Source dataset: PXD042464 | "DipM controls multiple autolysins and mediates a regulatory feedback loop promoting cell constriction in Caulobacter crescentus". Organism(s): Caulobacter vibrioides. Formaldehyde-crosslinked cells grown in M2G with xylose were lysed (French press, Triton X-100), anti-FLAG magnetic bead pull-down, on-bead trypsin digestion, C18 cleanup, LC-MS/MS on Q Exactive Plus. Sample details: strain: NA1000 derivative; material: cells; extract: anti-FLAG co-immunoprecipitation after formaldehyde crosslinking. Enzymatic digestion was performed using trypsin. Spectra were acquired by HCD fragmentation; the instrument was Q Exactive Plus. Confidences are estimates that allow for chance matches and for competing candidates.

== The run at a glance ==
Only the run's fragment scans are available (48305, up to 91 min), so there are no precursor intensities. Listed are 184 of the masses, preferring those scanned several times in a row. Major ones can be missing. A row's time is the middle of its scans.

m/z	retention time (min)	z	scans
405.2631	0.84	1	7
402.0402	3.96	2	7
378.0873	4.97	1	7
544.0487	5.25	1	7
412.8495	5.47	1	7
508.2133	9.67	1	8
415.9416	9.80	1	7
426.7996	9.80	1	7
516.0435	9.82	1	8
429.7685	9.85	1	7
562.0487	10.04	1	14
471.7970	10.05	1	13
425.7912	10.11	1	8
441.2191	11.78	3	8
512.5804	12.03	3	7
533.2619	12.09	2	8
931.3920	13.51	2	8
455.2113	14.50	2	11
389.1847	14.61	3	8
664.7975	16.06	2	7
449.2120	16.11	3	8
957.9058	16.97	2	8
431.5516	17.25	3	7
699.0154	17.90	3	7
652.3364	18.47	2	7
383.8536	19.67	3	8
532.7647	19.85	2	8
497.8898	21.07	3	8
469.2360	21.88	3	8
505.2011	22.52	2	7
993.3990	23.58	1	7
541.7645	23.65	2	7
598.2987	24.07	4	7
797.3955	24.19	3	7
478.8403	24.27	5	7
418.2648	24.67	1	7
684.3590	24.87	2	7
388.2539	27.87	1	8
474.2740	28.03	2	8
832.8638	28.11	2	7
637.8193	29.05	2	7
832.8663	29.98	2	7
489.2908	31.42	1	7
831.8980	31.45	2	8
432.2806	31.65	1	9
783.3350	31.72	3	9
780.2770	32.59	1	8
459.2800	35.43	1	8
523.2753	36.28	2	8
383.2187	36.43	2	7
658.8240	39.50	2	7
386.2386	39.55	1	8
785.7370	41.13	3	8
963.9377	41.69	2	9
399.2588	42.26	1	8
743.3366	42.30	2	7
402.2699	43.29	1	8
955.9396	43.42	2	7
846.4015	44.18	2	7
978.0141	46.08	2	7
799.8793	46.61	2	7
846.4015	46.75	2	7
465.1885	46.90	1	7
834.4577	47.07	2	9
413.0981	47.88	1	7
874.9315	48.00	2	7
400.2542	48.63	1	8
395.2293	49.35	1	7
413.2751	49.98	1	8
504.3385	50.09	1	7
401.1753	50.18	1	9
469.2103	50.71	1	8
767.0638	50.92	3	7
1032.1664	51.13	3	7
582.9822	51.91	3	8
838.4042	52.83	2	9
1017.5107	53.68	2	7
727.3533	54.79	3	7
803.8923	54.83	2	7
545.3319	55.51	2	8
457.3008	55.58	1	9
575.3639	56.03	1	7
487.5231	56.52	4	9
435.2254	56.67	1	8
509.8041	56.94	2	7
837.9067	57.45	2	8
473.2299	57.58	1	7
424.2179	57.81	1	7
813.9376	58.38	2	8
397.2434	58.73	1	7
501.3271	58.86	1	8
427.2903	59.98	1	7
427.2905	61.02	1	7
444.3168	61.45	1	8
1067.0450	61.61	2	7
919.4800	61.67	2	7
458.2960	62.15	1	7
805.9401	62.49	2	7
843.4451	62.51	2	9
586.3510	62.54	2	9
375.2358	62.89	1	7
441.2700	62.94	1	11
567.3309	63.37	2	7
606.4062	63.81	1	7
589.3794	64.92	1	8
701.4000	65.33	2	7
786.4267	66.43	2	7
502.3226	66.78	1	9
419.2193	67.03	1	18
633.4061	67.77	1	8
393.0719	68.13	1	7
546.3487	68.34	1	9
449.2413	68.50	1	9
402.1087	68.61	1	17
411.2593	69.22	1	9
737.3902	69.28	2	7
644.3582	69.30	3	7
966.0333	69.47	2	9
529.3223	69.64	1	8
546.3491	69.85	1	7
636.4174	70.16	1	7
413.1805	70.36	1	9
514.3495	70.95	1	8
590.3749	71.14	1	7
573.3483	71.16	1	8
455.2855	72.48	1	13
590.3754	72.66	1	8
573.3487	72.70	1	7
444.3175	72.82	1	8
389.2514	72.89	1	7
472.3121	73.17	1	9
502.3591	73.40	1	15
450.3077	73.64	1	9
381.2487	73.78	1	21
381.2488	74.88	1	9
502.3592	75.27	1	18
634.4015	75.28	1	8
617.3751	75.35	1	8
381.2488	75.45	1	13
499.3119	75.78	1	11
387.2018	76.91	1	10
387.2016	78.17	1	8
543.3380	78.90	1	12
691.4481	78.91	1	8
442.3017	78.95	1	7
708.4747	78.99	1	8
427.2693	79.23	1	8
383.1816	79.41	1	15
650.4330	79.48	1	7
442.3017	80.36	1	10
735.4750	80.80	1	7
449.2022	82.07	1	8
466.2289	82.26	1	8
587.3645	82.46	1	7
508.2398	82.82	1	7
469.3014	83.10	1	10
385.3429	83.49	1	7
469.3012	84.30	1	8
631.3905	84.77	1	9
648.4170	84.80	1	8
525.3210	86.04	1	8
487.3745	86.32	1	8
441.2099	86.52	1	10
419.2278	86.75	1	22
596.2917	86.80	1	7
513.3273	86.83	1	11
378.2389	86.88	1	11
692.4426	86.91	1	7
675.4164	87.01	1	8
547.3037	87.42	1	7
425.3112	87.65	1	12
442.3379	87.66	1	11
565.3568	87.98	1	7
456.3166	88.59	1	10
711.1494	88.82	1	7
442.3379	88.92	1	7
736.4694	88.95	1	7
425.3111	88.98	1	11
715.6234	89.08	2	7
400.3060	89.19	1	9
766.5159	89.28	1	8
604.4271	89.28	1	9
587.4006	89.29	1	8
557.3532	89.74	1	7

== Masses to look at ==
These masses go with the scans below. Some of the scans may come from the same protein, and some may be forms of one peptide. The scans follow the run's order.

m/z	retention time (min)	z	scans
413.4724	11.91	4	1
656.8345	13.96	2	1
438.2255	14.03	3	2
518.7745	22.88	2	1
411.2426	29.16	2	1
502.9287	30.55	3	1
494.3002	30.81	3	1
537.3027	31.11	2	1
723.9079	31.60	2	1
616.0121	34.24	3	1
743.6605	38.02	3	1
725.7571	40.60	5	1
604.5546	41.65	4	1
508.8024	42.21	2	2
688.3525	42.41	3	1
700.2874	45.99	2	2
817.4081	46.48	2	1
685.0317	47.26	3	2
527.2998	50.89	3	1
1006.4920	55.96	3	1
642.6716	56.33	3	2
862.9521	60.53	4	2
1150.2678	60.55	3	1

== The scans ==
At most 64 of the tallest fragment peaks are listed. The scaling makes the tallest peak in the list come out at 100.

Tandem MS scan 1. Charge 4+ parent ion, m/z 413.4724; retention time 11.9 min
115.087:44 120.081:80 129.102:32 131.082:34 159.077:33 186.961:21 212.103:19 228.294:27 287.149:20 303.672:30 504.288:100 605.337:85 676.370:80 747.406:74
Best candidate: FRVQGSASAAATGGSKR (0.90)
From: Methyl-accepting chemotaxis protein (CCNA_00348, A0A0H3C535)
Assigned peaks:
ion	m/z
y5	504.29
y6	605.34
y7	676.37
y8	747.41
b2-NH3	287.15
int(SA-CO)	131.08
int(SA)	159.08
F immonium	120.08

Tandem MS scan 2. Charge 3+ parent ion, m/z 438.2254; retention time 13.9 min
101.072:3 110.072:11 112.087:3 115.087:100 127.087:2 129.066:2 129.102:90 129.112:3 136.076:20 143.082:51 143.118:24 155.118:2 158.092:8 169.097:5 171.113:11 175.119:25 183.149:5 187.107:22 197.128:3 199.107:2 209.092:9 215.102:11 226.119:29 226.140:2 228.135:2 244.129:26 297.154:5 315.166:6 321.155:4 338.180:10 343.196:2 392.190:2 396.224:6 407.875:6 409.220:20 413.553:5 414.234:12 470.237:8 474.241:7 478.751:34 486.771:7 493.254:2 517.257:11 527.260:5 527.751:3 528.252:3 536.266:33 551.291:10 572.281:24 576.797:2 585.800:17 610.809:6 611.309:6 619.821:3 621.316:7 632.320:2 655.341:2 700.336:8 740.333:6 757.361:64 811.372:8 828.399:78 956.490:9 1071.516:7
Best candidate: AAVDKAGQYAYR (0.99)
From: Large ribosomal subunit protein bL20 (rplT, B8H308)
Assigned peaks:
ion	m/z
y1	175.12
y2	338.18
y3	409.22
y4	572.28
y5	700.34
y6	757.36
y7	828.40
y8	956.49
y8(2+)	478.75
y9	1071.52
y9(2+)	536.27
y10(2+)	585.80
y11(2+)	621.32
b2	143.08
y1-NH3	158.09
y2-NH3	321.16
y3-NH3	392.19
y6-NH3	740.33
y7-NH3	811.37
y8-NH3(2+)	470.24
y9-H2O(2+)	527.26
y9-NH3(2+)	527.75
y10-H2O(2+)	576.80
a2	115.09
int(AG)	129.07
int(AV-CO)	143.12
int(AV)	171.11
int(VD-CO)	187.11
int(VD)	215.10
int(DK)	244.13
int(DKA)	315.17
int(VDK)	343.20
int(AVDK)	414.23
Q immonium	101.07
R-NH3 immonium	112.09
R immonium	129.11
Y immonium	136.08
y9-NH3(2+) iso1	528.25

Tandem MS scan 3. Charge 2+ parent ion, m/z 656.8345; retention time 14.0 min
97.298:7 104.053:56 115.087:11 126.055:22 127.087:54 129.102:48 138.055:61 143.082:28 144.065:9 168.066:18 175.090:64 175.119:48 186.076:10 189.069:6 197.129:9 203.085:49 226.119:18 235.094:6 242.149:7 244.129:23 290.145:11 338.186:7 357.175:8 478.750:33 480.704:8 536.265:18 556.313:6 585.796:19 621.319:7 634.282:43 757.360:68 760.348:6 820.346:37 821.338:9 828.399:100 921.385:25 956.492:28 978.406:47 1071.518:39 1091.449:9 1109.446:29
The same neutral mass as scan 2, at another charge and at about the same time. Shared peaks include scan 2's y6, y7, y8, y8(2+), y9, y9(2+), y10(2+) and y11(2+).
Best candidate: AAVDKAGQYAYR (0.99)
From: Large ribosomal subunit protein bL20 (rplT, B8H308)
Assigned peaks:
ion	m/z
y1	175.12
y2	338.19
y6	757.36
y7	828.40
y8	956.49
y8(2+)	478.75
y9	1071.52
y9(2+)	536.27
y10(2+)	585.80
y11(2+)	621.32
b2	143.08
b3	242.15
b4	357.18
b6	556.31
a2	115.09
Probable co-eluting peptide: AMMGTGEGTGEDR, 2+, precursor 656.27. Ions: b2 203.09, y2 290.15, y6 634.28, y8 820.35, y9 921.39, y10 978.41, y11 1109.45

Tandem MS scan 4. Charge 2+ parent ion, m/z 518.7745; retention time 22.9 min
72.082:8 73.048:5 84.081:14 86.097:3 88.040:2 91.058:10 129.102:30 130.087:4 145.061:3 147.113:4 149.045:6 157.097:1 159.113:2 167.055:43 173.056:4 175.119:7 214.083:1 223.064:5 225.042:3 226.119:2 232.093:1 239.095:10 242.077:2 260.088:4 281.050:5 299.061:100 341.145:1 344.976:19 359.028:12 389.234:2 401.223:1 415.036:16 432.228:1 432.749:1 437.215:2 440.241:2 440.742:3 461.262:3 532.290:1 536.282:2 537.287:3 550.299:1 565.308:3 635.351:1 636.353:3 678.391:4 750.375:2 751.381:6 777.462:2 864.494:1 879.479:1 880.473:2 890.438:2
Best candidate: DGSVIRFDK (0.90)
From: Large ribosomal subunit protein uL14 (rplN, B8H4E4)
Assigned peaks:
ion	m/z
y1	147.11
y4	565.31
y5	678.39
y6	777.46
y6(2+)	389.23
y7	864.49
y7(2+)	432.75
y8(2+)	461.26
b2	173.06
b3	260.09
b8	890.44
y1-H2O	129.10
y1-NH3	130.09
b3-H2O	242.08
b4-H2O	341.15
a1	88.04
a2	145.06
a3	232.09
V immonium	72.08
K-NH3 immonium	84.08
L/I immonium	86.10
Probable co-eluting peptide: GVKDVVFDR, 2+, precursor 517.79. Ions: b2 157.10, y1 175.12, y3 437.22, y4 536.28, y5 635.35, y6 750.38

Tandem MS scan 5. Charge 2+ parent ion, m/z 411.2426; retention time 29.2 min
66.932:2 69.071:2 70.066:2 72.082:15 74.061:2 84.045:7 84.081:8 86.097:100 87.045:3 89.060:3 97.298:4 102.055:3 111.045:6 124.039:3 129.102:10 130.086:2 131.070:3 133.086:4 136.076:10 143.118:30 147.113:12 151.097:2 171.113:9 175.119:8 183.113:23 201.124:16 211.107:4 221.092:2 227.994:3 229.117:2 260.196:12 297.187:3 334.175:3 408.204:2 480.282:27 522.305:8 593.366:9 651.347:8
Best candidate: EVIGYLK (0.95)
From: Lipopolysaccharide export system ATP-binding protein LptB (CCNA_03714, A0A0H3CCX7)
Assigned peaks:
ion	m/z
y1	147.11
y2	260.20
y4	480.28
y5	593.37
y5(2+)	297.19
b2	229.12
y1-H2O	129.10
y1-NH3	130.09
b2-H2O	211.11
a1	102.06
a2	201.12
int(IG-CO)	143.12
int(IG)	171.11
int(GY)	221.09
int(IGY)	334.18
V immonium	72.08
E-H2O immonium	84.05
K-NH3 immonium	84.08
L/I immonium	86.10
Y immonium	136.08

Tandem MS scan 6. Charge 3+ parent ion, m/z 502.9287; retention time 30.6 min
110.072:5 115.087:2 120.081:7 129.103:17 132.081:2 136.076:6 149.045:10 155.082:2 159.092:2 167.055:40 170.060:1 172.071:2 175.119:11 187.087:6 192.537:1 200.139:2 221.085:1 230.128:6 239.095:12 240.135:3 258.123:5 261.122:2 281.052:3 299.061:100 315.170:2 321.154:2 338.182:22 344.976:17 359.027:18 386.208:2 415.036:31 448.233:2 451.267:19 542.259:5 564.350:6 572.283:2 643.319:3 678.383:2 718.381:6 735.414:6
Best candidate: AWKADAEGNLIYR (0.98)
From: Succinyl-CoA:3-ketoacid-coenzyme A transferase subunit A (CCNA_00206, A0A0H3C5D7)
Assigned peaks:
ion	m/z
y1	175.12
y2	338.18
y3	451.27
y4	564.35
y6	735.41
b2	258.12
b5	572.28
b6	643.32
y2-NH3	321.15
a2	230.13
Y immonium	136.08
W immonium	159.09

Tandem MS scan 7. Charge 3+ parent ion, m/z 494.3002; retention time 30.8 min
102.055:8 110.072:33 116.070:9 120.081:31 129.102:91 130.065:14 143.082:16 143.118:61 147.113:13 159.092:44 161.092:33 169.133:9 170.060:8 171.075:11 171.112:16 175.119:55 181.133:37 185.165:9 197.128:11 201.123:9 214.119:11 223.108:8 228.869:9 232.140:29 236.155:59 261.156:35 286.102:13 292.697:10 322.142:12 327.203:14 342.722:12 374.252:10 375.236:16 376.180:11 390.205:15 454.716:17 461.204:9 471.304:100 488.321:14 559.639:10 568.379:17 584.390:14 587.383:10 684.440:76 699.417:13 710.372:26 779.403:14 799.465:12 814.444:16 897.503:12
Best candidate: KLNVLVDDLPAKR (0.99)
From: DNA repair protein RecN (CCNA_02062, A0A0H3C835)
Assigned peaks:
ion	m/z
y1	175.12
y3	374.25
y4	471.30
y4(2+)	236.16
y5	584.39
y5(2+)	292.70
y6	699.42
y7	814.44
b5	568.38
b8	897.50
int(LNV)	327.20

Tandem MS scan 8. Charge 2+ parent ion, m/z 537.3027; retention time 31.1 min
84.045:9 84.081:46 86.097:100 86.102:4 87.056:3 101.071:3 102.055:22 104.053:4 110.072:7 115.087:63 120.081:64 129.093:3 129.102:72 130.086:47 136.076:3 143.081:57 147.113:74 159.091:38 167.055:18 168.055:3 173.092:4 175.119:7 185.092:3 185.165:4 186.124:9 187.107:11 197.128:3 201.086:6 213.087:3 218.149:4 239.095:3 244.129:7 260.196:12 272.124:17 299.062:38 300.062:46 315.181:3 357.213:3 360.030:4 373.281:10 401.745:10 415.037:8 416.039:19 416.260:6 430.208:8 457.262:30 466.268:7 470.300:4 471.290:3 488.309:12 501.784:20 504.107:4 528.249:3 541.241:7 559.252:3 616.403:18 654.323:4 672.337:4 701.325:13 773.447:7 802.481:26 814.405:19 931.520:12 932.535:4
Best candidate: AAEWKDIIK (0.99)
From: Fumarate hydratase class II (fumC, Q9A6I5)
Assigned peaks:
ion	m/z
y1	147.11
y2	260.20
y3	373.28
y4	488.31
y5	616.40
y6	802.48
y6(2+)	401.75
y7	931.52
y7(2+)	466.27
y8(2+)	501.78
b2	143.08
b3	272.12
b6	701.33
b7	814.41
y1-H2O	129.10
y1-NH3	130.09
y4-H2O	470.30
y7-H2O(2+)	457.26
a2	115.09
a3	244.13
int(AE-CO)	173.09
int(AE)	201.09
int(WK)	315.18
int(KDI)	357.21
int(WKD)	430.21
int(EWKD)	559.25
E-H2O immonium	84.05
K-NH3 immonium	84.08
L/I immonium	86.10
E immonium	102.06
W immonium	159.09

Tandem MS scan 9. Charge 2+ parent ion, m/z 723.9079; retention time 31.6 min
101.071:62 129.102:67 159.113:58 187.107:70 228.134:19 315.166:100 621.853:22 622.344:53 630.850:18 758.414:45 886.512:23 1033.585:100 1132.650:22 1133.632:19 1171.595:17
Best candidate: SVQVFKDNAVALR (0.90)
From: Methyl-accepting chemotaxis protein (CCNA_00348, A0A0H3C535)
Assigned peaks:
ion	m/z
y7	758.41
y8	886.51
y9	1033.59
y10	1132.65
y11(2+)	630.85
b2	187.11
b3	315.17
y11-H2O(2+)	621.85
y11-NH3(2+)	622.34
a2	159.11
int(VQ)	228.13
Q immonium	101.07

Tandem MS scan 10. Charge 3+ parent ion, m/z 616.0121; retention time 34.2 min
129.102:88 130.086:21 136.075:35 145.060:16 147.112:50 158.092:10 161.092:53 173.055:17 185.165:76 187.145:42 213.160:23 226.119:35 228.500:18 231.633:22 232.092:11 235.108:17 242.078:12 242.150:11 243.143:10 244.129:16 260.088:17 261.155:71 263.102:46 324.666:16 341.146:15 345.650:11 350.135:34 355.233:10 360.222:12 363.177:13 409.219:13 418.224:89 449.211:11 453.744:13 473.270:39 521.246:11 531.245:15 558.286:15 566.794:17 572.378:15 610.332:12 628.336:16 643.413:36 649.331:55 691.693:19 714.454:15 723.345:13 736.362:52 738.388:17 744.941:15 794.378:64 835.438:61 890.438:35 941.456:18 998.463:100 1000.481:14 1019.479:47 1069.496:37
Against scan 4, this peptide measures about 809.48 Da heavier. The peaks in common include that scan's b2, b3, b8 and y1.
Best candidate: DGSVIRFDKNAAVIVNK (0.99)
From: Large ribosomal subunit protein uL14 (rplN, B8H4E4)
Assigned peaks:
ion	m/z
y1	147.11
y2	261.16
y3	360.22
y5	572.38
y6	643.41
y7	714.45
b2	173.06
b3	260.09
b6	628.34
b8	890.44
b10(2+)	566.79
y1-H2O	129.10
y1-NH3	130.09
y2-H2O	243.14
y2-NH3	244.13
b3-H2O	242.08
b4-H2O	341.15
b10-NH3(2+)	558.29
a2	145.06
a3	232.09
p-NH3(3+)	610.33
int(AAV)	242.15
int(AAVI)	355.23
Probable co-eluting peptide: KGDFFGAAFAPAGHPSAAK, 3+, precursor 616.31. Ions: y5 473.27, b7 723.35, y8 738.39, b8 794.38, y9 835.44, b9 941.46

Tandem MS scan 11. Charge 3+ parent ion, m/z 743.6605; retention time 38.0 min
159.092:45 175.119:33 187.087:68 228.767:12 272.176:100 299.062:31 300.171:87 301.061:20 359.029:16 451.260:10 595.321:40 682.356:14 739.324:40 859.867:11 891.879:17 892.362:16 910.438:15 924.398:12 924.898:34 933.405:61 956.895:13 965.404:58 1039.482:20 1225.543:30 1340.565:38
Best candidate: LWFGTM[Oxidation]HDGEENNSGSLYR (0.99)
From: D-xylonolactone lactonase (xylC, Q9A9Z1)
Assigned peaks:
ion	m/z
y1	175.12
y3	451.26
y5	595.32
y6	682.36
y8	910.44
y9	1039.48
y11	1225.54
y12	1340.57
y13(2+)	739.32
y16(2+)	891.88
y17(2+)	965.40
b2	300.17
y16-CH4SO(2+)	859.87
y17-CH4SO(2+)	933.41
y17-NH3(2+)	956.90
a2	272.18
W immonium	159.09

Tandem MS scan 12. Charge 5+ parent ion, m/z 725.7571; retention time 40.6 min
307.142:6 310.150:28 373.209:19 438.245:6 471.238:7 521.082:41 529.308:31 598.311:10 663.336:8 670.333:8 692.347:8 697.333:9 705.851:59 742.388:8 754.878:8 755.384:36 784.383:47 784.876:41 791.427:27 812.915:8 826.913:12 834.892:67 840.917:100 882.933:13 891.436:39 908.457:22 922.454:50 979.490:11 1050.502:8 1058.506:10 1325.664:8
Best candidate: TAHKN[Deamidated]GTTLREEAVGGGYLTNEEFEQYVRPEK (0.75)
From: Fumarate hydratase class II (fumC, Q9A6I5), if the peptide is right
Assigned peaks:
ion	m/z
y3	373.21
y4	529.31
y9(2+)	598.31
y13(2+)	834.89
y14(2+)	891.44
y18(2+)	1058.51
b3	310.15
b4	438.25
b12(2+)	670.33
b13(2+)	705.85
b14(2+)	755.38
b17(2+)	840.92
b18(2+)	922.45
y14-NH3(2+)	882.93
b13-NH3(2+)	697.33

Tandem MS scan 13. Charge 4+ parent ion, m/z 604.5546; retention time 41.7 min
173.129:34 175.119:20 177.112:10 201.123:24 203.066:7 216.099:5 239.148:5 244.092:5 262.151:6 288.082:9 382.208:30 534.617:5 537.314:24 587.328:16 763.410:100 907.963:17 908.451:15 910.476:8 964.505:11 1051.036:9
Best candidate: LSDGDLTYRLDQQFPEAYKR (0.90)
From: Methyl-accepting chemotaxis protein (CCNA_00348, A0A0H3C535)
Assigned peaks:
ion	m/z
y1	175.12
y4	537.31
y6	763.41
y6(2+)	382.21
y7	910.48
y14(2+)	907.96
y15(2+)	964.51
b2	201.12
a2	173.13
int(SD)	203.07
int(DQ-CO)	216.10
int(DQ)	244.09
int(DGD)	288.08

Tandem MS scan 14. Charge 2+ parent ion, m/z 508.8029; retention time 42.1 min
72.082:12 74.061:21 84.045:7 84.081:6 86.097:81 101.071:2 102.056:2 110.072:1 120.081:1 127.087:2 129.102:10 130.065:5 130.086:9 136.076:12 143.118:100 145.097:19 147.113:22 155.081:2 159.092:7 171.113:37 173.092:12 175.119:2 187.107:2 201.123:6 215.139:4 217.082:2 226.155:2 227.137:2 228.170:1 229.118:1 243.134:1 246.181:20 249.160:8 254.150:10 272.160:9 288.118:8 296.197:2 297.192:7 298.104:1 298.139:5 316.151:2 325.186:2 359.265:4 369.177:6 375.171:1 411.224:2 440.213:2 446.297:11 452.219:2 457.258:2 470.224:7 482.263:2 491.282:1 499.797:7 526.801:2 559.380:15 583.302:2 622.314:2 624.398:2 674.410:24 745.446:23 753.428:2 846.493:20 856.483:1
Best candidate: GLTADLSIVK (0.99)
From: Succinyl-CoA:3-ketoacid-coenzyme A transferase subunit A (CCNA_00206, A0A0H3C5D7)
Assigned peaks:
ion	m/z
y1	147.11
y2	246.18
y3	359.27
y4	446.30
y5	559.38
y6	674.41
y7	745.45
y8	846.49
b2	171.11
b3	272.16
y1-H2O	129.10
y1-NH3	130.09
y2-H2O	228.17
b3-H2O	254.15
b4-H2O	325.19
b5-H2O	440.21
a2	143.12
p-H2O(2+)	499.80
int(TA-CO)	145.10
int(TA-H2O)	155.08
int(TA)	173.09
int(LS)	201.12
int(LT)	215.14
int(DL)	229.12
int(TAD)	288.12
int(DLS-H2O)	298.14
int(DLS)	316.15
V immonium	72.08
T immonium	74.06
K-NH3 immonium	84.08
L/I immonium	86.10

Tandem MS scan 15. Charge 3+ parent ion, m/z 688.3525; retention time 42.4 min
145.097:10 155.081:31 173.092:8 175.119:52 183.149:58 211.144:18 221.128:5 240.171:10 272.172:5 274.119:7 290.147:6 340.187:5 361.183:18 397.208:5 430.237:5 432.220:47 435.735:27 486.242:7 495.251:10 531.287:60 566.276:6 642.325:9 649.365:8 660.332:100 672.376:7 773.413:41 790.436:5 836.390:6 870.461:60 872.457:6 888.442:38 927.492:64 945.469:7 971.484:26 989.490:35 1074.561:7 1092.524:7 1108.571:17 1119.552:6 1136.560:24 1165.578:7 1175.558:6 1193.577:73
Best candidate: TATRIETDTFGPIEVAADR (0.99)
From: Fumarate hydratase class II (fumC, Q9A6I5)
Assigned peaks:
ion	m/z
y1	175.12
y2	290.15
y3	361.18
y4	432.22
y5	531.29
y6	660.33
y8	870.46
y8(2+)	435.74
y9	927.49
y10	1074.56
b2	173.09
b4	430.24
b7	773.41
b8	888.44
b9	989.49
b9(2+)	495.25
b10	1136.56
b11	1193.58
y6-H2O	642.33
b2-H2O	155.08
b9-H2O	971.48
b9-H2O(2+)	486.24
b11-H2O	1175.56
a2	145.10
a11	1165.58
int(PI-CO)	183.15
int(PI)	211.14
int(PIE)	340.19
int(GPIE)	397.21

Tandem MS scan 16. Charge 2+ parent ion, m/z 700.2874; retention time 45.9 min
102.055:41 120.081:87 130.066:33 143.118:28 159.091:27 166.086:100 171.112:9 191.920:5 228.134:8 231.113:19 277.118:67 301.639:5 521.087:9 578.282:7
Best candidate: AVGASSSDDWEEF (0.90)
From: Methyl-accepting chemotaxis protein (CCNA_00348, A0A0H3C535)
Assigned peaks:
ion	m/z
y1	166.09
b2	171.11
b3	228.13
y2-H2O	277.12
a2	143.12
E immonium	102.06
F immonium	120.08
W immonium	159.09

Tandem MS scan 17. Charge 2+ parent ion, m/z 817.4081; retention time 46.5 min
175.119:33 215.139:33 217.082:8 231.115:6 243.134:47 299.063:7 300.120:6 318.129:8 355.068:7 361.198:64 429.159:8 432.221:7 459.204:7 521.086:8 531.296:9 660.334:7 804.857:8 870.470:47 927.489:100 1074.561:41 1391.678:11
Against scan 15, this peptide measures about 429.23 Da lighter. The peaks in common include that scan's y1, y4, y5, y6, y8, y9 and y10. Moved by the same mass: that scan's b8 to 459.20 (b4 here).
Best candidate: IETDTFGPIEVAADR (0.99)
From: Fumarate hydratase class II (fumC, Q9A6I5)
Assigned peaks:
ion	m/z
y1	175.12
y4	432.22
y5	531.30
y6	660.33
y8	870.47
y9	927.49
y10	1074.56
y13	1391.68
b2	243.13
b4	459.20
a2	215.14
int(TD)	217.08
int(TDT-H2O)	300.12
int(TDT)	318.13

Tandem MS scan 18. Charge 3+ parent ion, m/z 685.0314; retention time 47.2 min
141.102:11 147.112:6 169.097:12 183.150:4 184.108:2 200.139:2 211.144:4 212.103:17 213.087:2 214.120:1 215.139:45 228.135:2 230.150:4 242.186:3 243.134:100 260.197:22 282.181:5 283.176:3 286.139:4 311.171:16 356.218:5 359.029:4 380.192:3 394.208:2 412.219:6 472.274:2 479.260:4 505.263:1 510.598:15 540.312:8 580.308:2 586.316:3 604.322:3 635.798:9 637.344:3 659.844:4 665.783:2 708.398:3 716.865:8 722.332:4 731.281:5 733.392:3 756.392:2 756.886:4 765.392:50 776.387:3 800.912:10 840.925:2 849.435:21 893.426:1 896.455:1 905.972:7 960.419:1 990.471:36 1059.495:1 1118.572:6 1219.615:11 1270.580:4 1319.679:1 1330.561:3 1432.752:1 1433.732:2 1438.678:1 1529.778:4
Best candidate: IELPAPNVTKPC[Carbamidomethyl]FGGPDLK (0.99)
From: D-xylonolactone lactonase (xylC, Q9A9Z1)
Assigned peaks:
ion	m/z
y1	147.11
y2	260.20
y4	472.27
y6	586.32
y7	733.39
y8	893.43
y9	990.47
y10	1118.57
y11	1219.62
y12(2+)	659.84
y13(2+)	716.87
y14	1529.78
y14(2+)	765.39
y15(2+)	800.91
y16(2+)	849.44
y17(2+)	905.97
y17(3+)	604.32
b2	243.13
b3	356.22
y2-H2O	242.19
y14-H2O(2+)	756.39
y14-NH3(2+)	756.89
y16-NH3(2+)	840.93
a2	215.14
int(PA-CO)	141.10
int(PA)	169.10
int(LP-CO)	183.15
int(PN-CO)	184.11
int(LP)	211.14
int(PN)	212.10
int(PD)	213.09
int(NV)	214.12
int(TK)	230.15
int(LPA)	282.18
int(PNV)	311.17
int(PAPN)	380.19
int(PNVT)	412.22
int(PAPNV)	479.26
int(PNVTK)	540.31
int(PAPNVT)	580.31

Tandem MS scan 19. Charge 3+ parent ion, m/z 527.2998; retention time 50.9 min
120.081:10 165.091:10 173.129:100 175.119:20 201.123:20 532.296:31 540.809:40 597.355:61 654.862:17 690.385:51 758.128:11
Best candidate: SLADLPPLREALER (0.90)
From: Ribosomal RNA small subunit methyltransferase A (rsmA, A0A0H3C862)
Assigned peaks:
ion	m/z
y1	175.12
y9(2+)	540.81
y10(2+)	597.36
y11(2+)	654.86
y12(2+)	690.39
b2	201.12
y9-NH3(2+)	532.30
a2	173.13

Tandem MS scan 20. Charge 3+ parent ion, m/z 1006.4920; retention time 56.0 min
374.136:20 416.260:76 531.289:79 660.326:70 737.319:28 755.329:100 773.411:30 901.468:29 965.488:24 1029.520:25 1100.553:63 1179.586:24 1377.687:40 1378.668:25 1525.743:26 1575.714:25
Best candidate: THTQDATPLTLGQEFGGYAQQIEN[Deamidated]GIAR (0.90)
From: Fumarate hydratase class II (fumC, Q9A6I5)
Assigned peaks:
ion	m/z
y4	416.26
y5	531.29
y6	660.33
y7	773.41
y8	901.47
y9	1029.52
y10	1100.55
y13	1377.69
b7	755.33
b11	1179.59
b7-H2O	737.32

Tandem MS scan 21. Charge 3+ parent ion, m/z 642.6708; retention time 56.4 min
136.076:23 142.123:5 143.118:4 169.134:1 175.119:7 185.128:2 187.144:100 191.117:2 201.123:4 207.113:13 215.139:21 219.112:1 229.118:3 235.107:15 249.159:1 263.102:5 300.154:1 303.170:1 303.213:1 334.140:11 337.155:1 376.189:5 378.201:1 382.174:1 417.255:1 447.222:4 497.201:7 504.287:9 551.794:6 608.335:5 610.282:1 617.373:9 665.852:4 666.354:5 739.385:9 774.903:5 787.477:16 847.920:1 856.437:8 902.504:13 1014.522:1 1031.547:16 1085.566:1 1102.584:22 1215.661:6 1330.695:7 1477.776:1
Best candidate: TIYAFDLAEDGLLSNKR (0.99)
From: D-xylonolactone lactonase (xylC, Q9A9Z1)
Assigned peaks:
ion	m/z
y1	175.12
y2	303.21
y3	417.26
y4	504.29
y5	617.37
y7	787.48
y8	902.50
y9	1031.55
y10	1102.58
y10(2+)	551.79
y11	1215.66
y11(2+)	608.34
y12	1330.70
y12(2+)	665.85
y13	1477.78
y13(2+)	739.39
y14(2+)	774.90
y15(2+)	856.44
b2	215.14
b3	378.20
y9-NH3	1014.52
y10-NH3	1085.57
y15-NH3(2+)	847.92
a2	187.14
int(LA)	185.13
int(AF-CO)	191.12
int(LS)	201.12
int(YA-CO)	207.11
int(AF)	219.11
int(DL)	229.12
int(YA)	235.11
int(FD)	263.10
int(DLA)	300.15
int(AFD)	334.14
int(FDL)	376.19
int(YAF)	382.17
int(AFDL)	447.22
int(YAFD)	497.20
Y immonium	136.08
y12(2+) iso1	666.35

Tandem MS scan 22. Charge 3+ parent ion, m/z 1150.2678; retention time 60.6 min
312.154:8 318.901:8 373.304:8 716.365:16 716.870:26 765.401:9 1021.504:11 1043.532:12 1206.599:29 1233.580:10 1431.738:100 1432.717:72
Best candidate: KGLSDETLAQYPLAGGVFAVPVDVAGQPQHEVR (0.60)
From: D-xylonolactone lactonase (xylC, Q9A9Z1), if the peptide is right
Assigned peaks:
ion	m/z
y6	765.40
y9	1021.50
y13	1431.74
y13(2+)	716.37
b10	1043.53
b11	1206.60
int(PVD)	312.15
y13(2+) iso1	716.87

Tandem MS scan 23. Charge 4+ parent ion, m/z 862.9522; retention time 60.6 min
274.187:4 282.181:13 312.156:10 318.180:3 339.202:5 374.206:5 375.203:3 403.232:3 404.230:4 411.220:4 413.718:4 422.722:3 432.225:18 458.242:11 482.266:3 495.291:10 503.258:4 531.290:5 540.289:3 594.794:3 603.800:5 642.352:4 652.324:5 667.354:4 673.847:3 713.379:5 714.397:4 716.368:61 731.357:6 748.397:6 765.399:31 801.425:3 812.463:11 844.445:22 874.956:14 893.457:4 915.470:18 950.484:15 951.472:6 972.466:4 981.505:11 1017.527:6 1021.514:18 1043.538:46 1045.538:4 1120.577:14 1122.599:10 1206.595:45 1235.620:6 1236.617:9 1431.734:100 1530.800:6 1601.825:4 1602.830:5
Best candidate: KGLSDETLAQYPLAGGVFAVPVDVAGQPQHEVR (0.99)
From: D-xylonolactone lactonase (xylC, Q9A9Z1)
Assigned peaks:
ion	m/z
y2	274.19
y3	403.23
y4	540.29
y6	765.40
y7	893.46
y8	950.48
y9	1021.51
y10	1120.58
y10(3+)	374.21
y11	1235.62
y13	1431.73
y13(2+)	716.37
y14	1530.80
y16(2+)	874.96
y19(2+)	981.51
y22(3+)	748.40
b7	731.36
b8	844.45
b8(2+)	422.72
b9	915.47
b9(2+)	458.24
b10	1043.54
b11	1206.60
b11(2+)	603.80
b12(2+)	652.32
b16	1601.83
b16(2+)	801.43
b3-NH3	282.18
b8-H2O(2+)	413.72
b11-H2O(2+)	594.79
b19-NH3(2+)	951.47
int(PVD)	312.16
int(VFA)	318.18
int(PLAG)	339.20
int(GVFA)	375.20
int(VPVD)	411.22
int(PLAGGV)	495.29
b16 iso1	1602.83

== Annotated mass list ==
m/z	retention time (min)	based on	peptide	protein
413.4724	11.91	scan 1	FRVQGSASAAATGGSKR	Methyl-accepting chemotaxis protein (A0A0H3C535)
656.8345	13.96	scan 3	AAVDKAGQYAYR	rplT
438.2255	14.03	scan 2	AAVDKAGQYAYR	rplT
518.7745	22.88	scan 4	DGSVIRFDK	rplN
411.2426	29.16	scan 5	EVIGYLK	Lipopolysaccharide export system ATP-binding protein LptB (A0A0H3CCX7)
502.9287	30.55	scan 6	AWKADAEGNLIYR	Succinyl-CoA:3-ketoacid-coenzyme A transferase subunit A (A0A0H3C5D7)
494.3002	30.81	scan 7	KLNVLVDDLPAKR	DNA repair protein RecN (A0A0H3C835)
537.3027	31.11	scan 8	AAEWKDIIK	fumC
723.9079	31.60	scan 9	SVQVFKDNAVALR	Methyl-accepting chemotaxis protein (A0A0H3C535)
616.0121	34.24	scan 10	DGSVIRFDKNAAVIVNK	rplN
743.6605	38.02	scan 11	LWFGTM[Oxidation]HDGEENNSGSLYR	xylC
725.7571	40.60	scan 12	TAHKN[Deamidated]GTTLREEAVGGGYLTNEEFEQYVRPEK (uncertain)	fumC, if the peptide is right
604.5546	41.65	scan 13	LSDGDLTYRLDQQFPEAYKR	Methyl-accepting chemotaxis protein (A0A0H3C535)
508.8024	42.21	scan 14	GLTADLSIVK	Succinyl-CoA:3-ketoacid-coenzyme A transferase subunit A (A0A0H3C5D7)
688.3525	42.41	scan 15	TATRIETDTFGPIEVAADR	fumC
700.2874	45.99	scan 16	AVGASSSDDWEEF	Methyl-accepting chemotaxis protein (A0A0H3C535)
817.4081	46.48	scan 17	IETDTFGPIEVAADR	fumC
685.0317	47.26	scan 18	IELPAPNVTKPC[Carbamidomethyl]FGGPDLK	xylC
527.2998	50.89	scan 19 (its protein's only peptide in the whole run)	SLADLPPLREALER	rsmA (rests on one peptide)
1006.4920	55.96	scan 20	THTQDATPLTLGQEFGGYAQQIEN[Deamidated]GIAR	fumC
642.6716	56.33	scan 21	TIYAFDLAEDGLLSNKR	xylC
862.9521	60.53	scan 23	KGLSDETLAQYPLAGGVFAVPVDVAGQPQHEVR	xylC
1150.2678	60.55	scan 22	KGLSDETLAQYPLAGGVFAVPVDVAGQPQHEVR (uncertain)	xylC, if the peptide is right

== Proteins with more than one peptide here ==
- Scans 1, 9, 13 and 16: 4 peptides of Methyl-accepting chemotaxis protein (CCNA_00348, A0A0H3C535). These scans cover residues 251-263, 308-327, 591-607 and 655-667 of its 667 residues.
- Scans 4 and 10: 2 peptides of Large ribosomal subunit protein uL14 (rplN, B8H4E4). These scans cover residues 73-89 of its 122 residues.
- Scans 6 and 14: 2 peptides of Succinyl-CoA:3-ketoacid-coenzyme A transferase subunit A (CCNA_00206, A0A0H3C5D7). These scans cover residues 148-170 of its 236 residues.
- Scans 8, 15, 17 and 20: 4 peptides of Fumarate hydratase class II (fumC, Q9A6I5). These scans cover residues 2-20, 175-183 and 187-214 of its 463 residues. Scan 12 may belong here too.
- Scans 11, 18, 21 and 23: 4 peptides of D-xylonolactone lactonase (xylC, Q9A9Z1). These scans cover residues 110-128, 165-181, 228-246 and 255-287 of its 289 residues. Scan 22 may belong here too.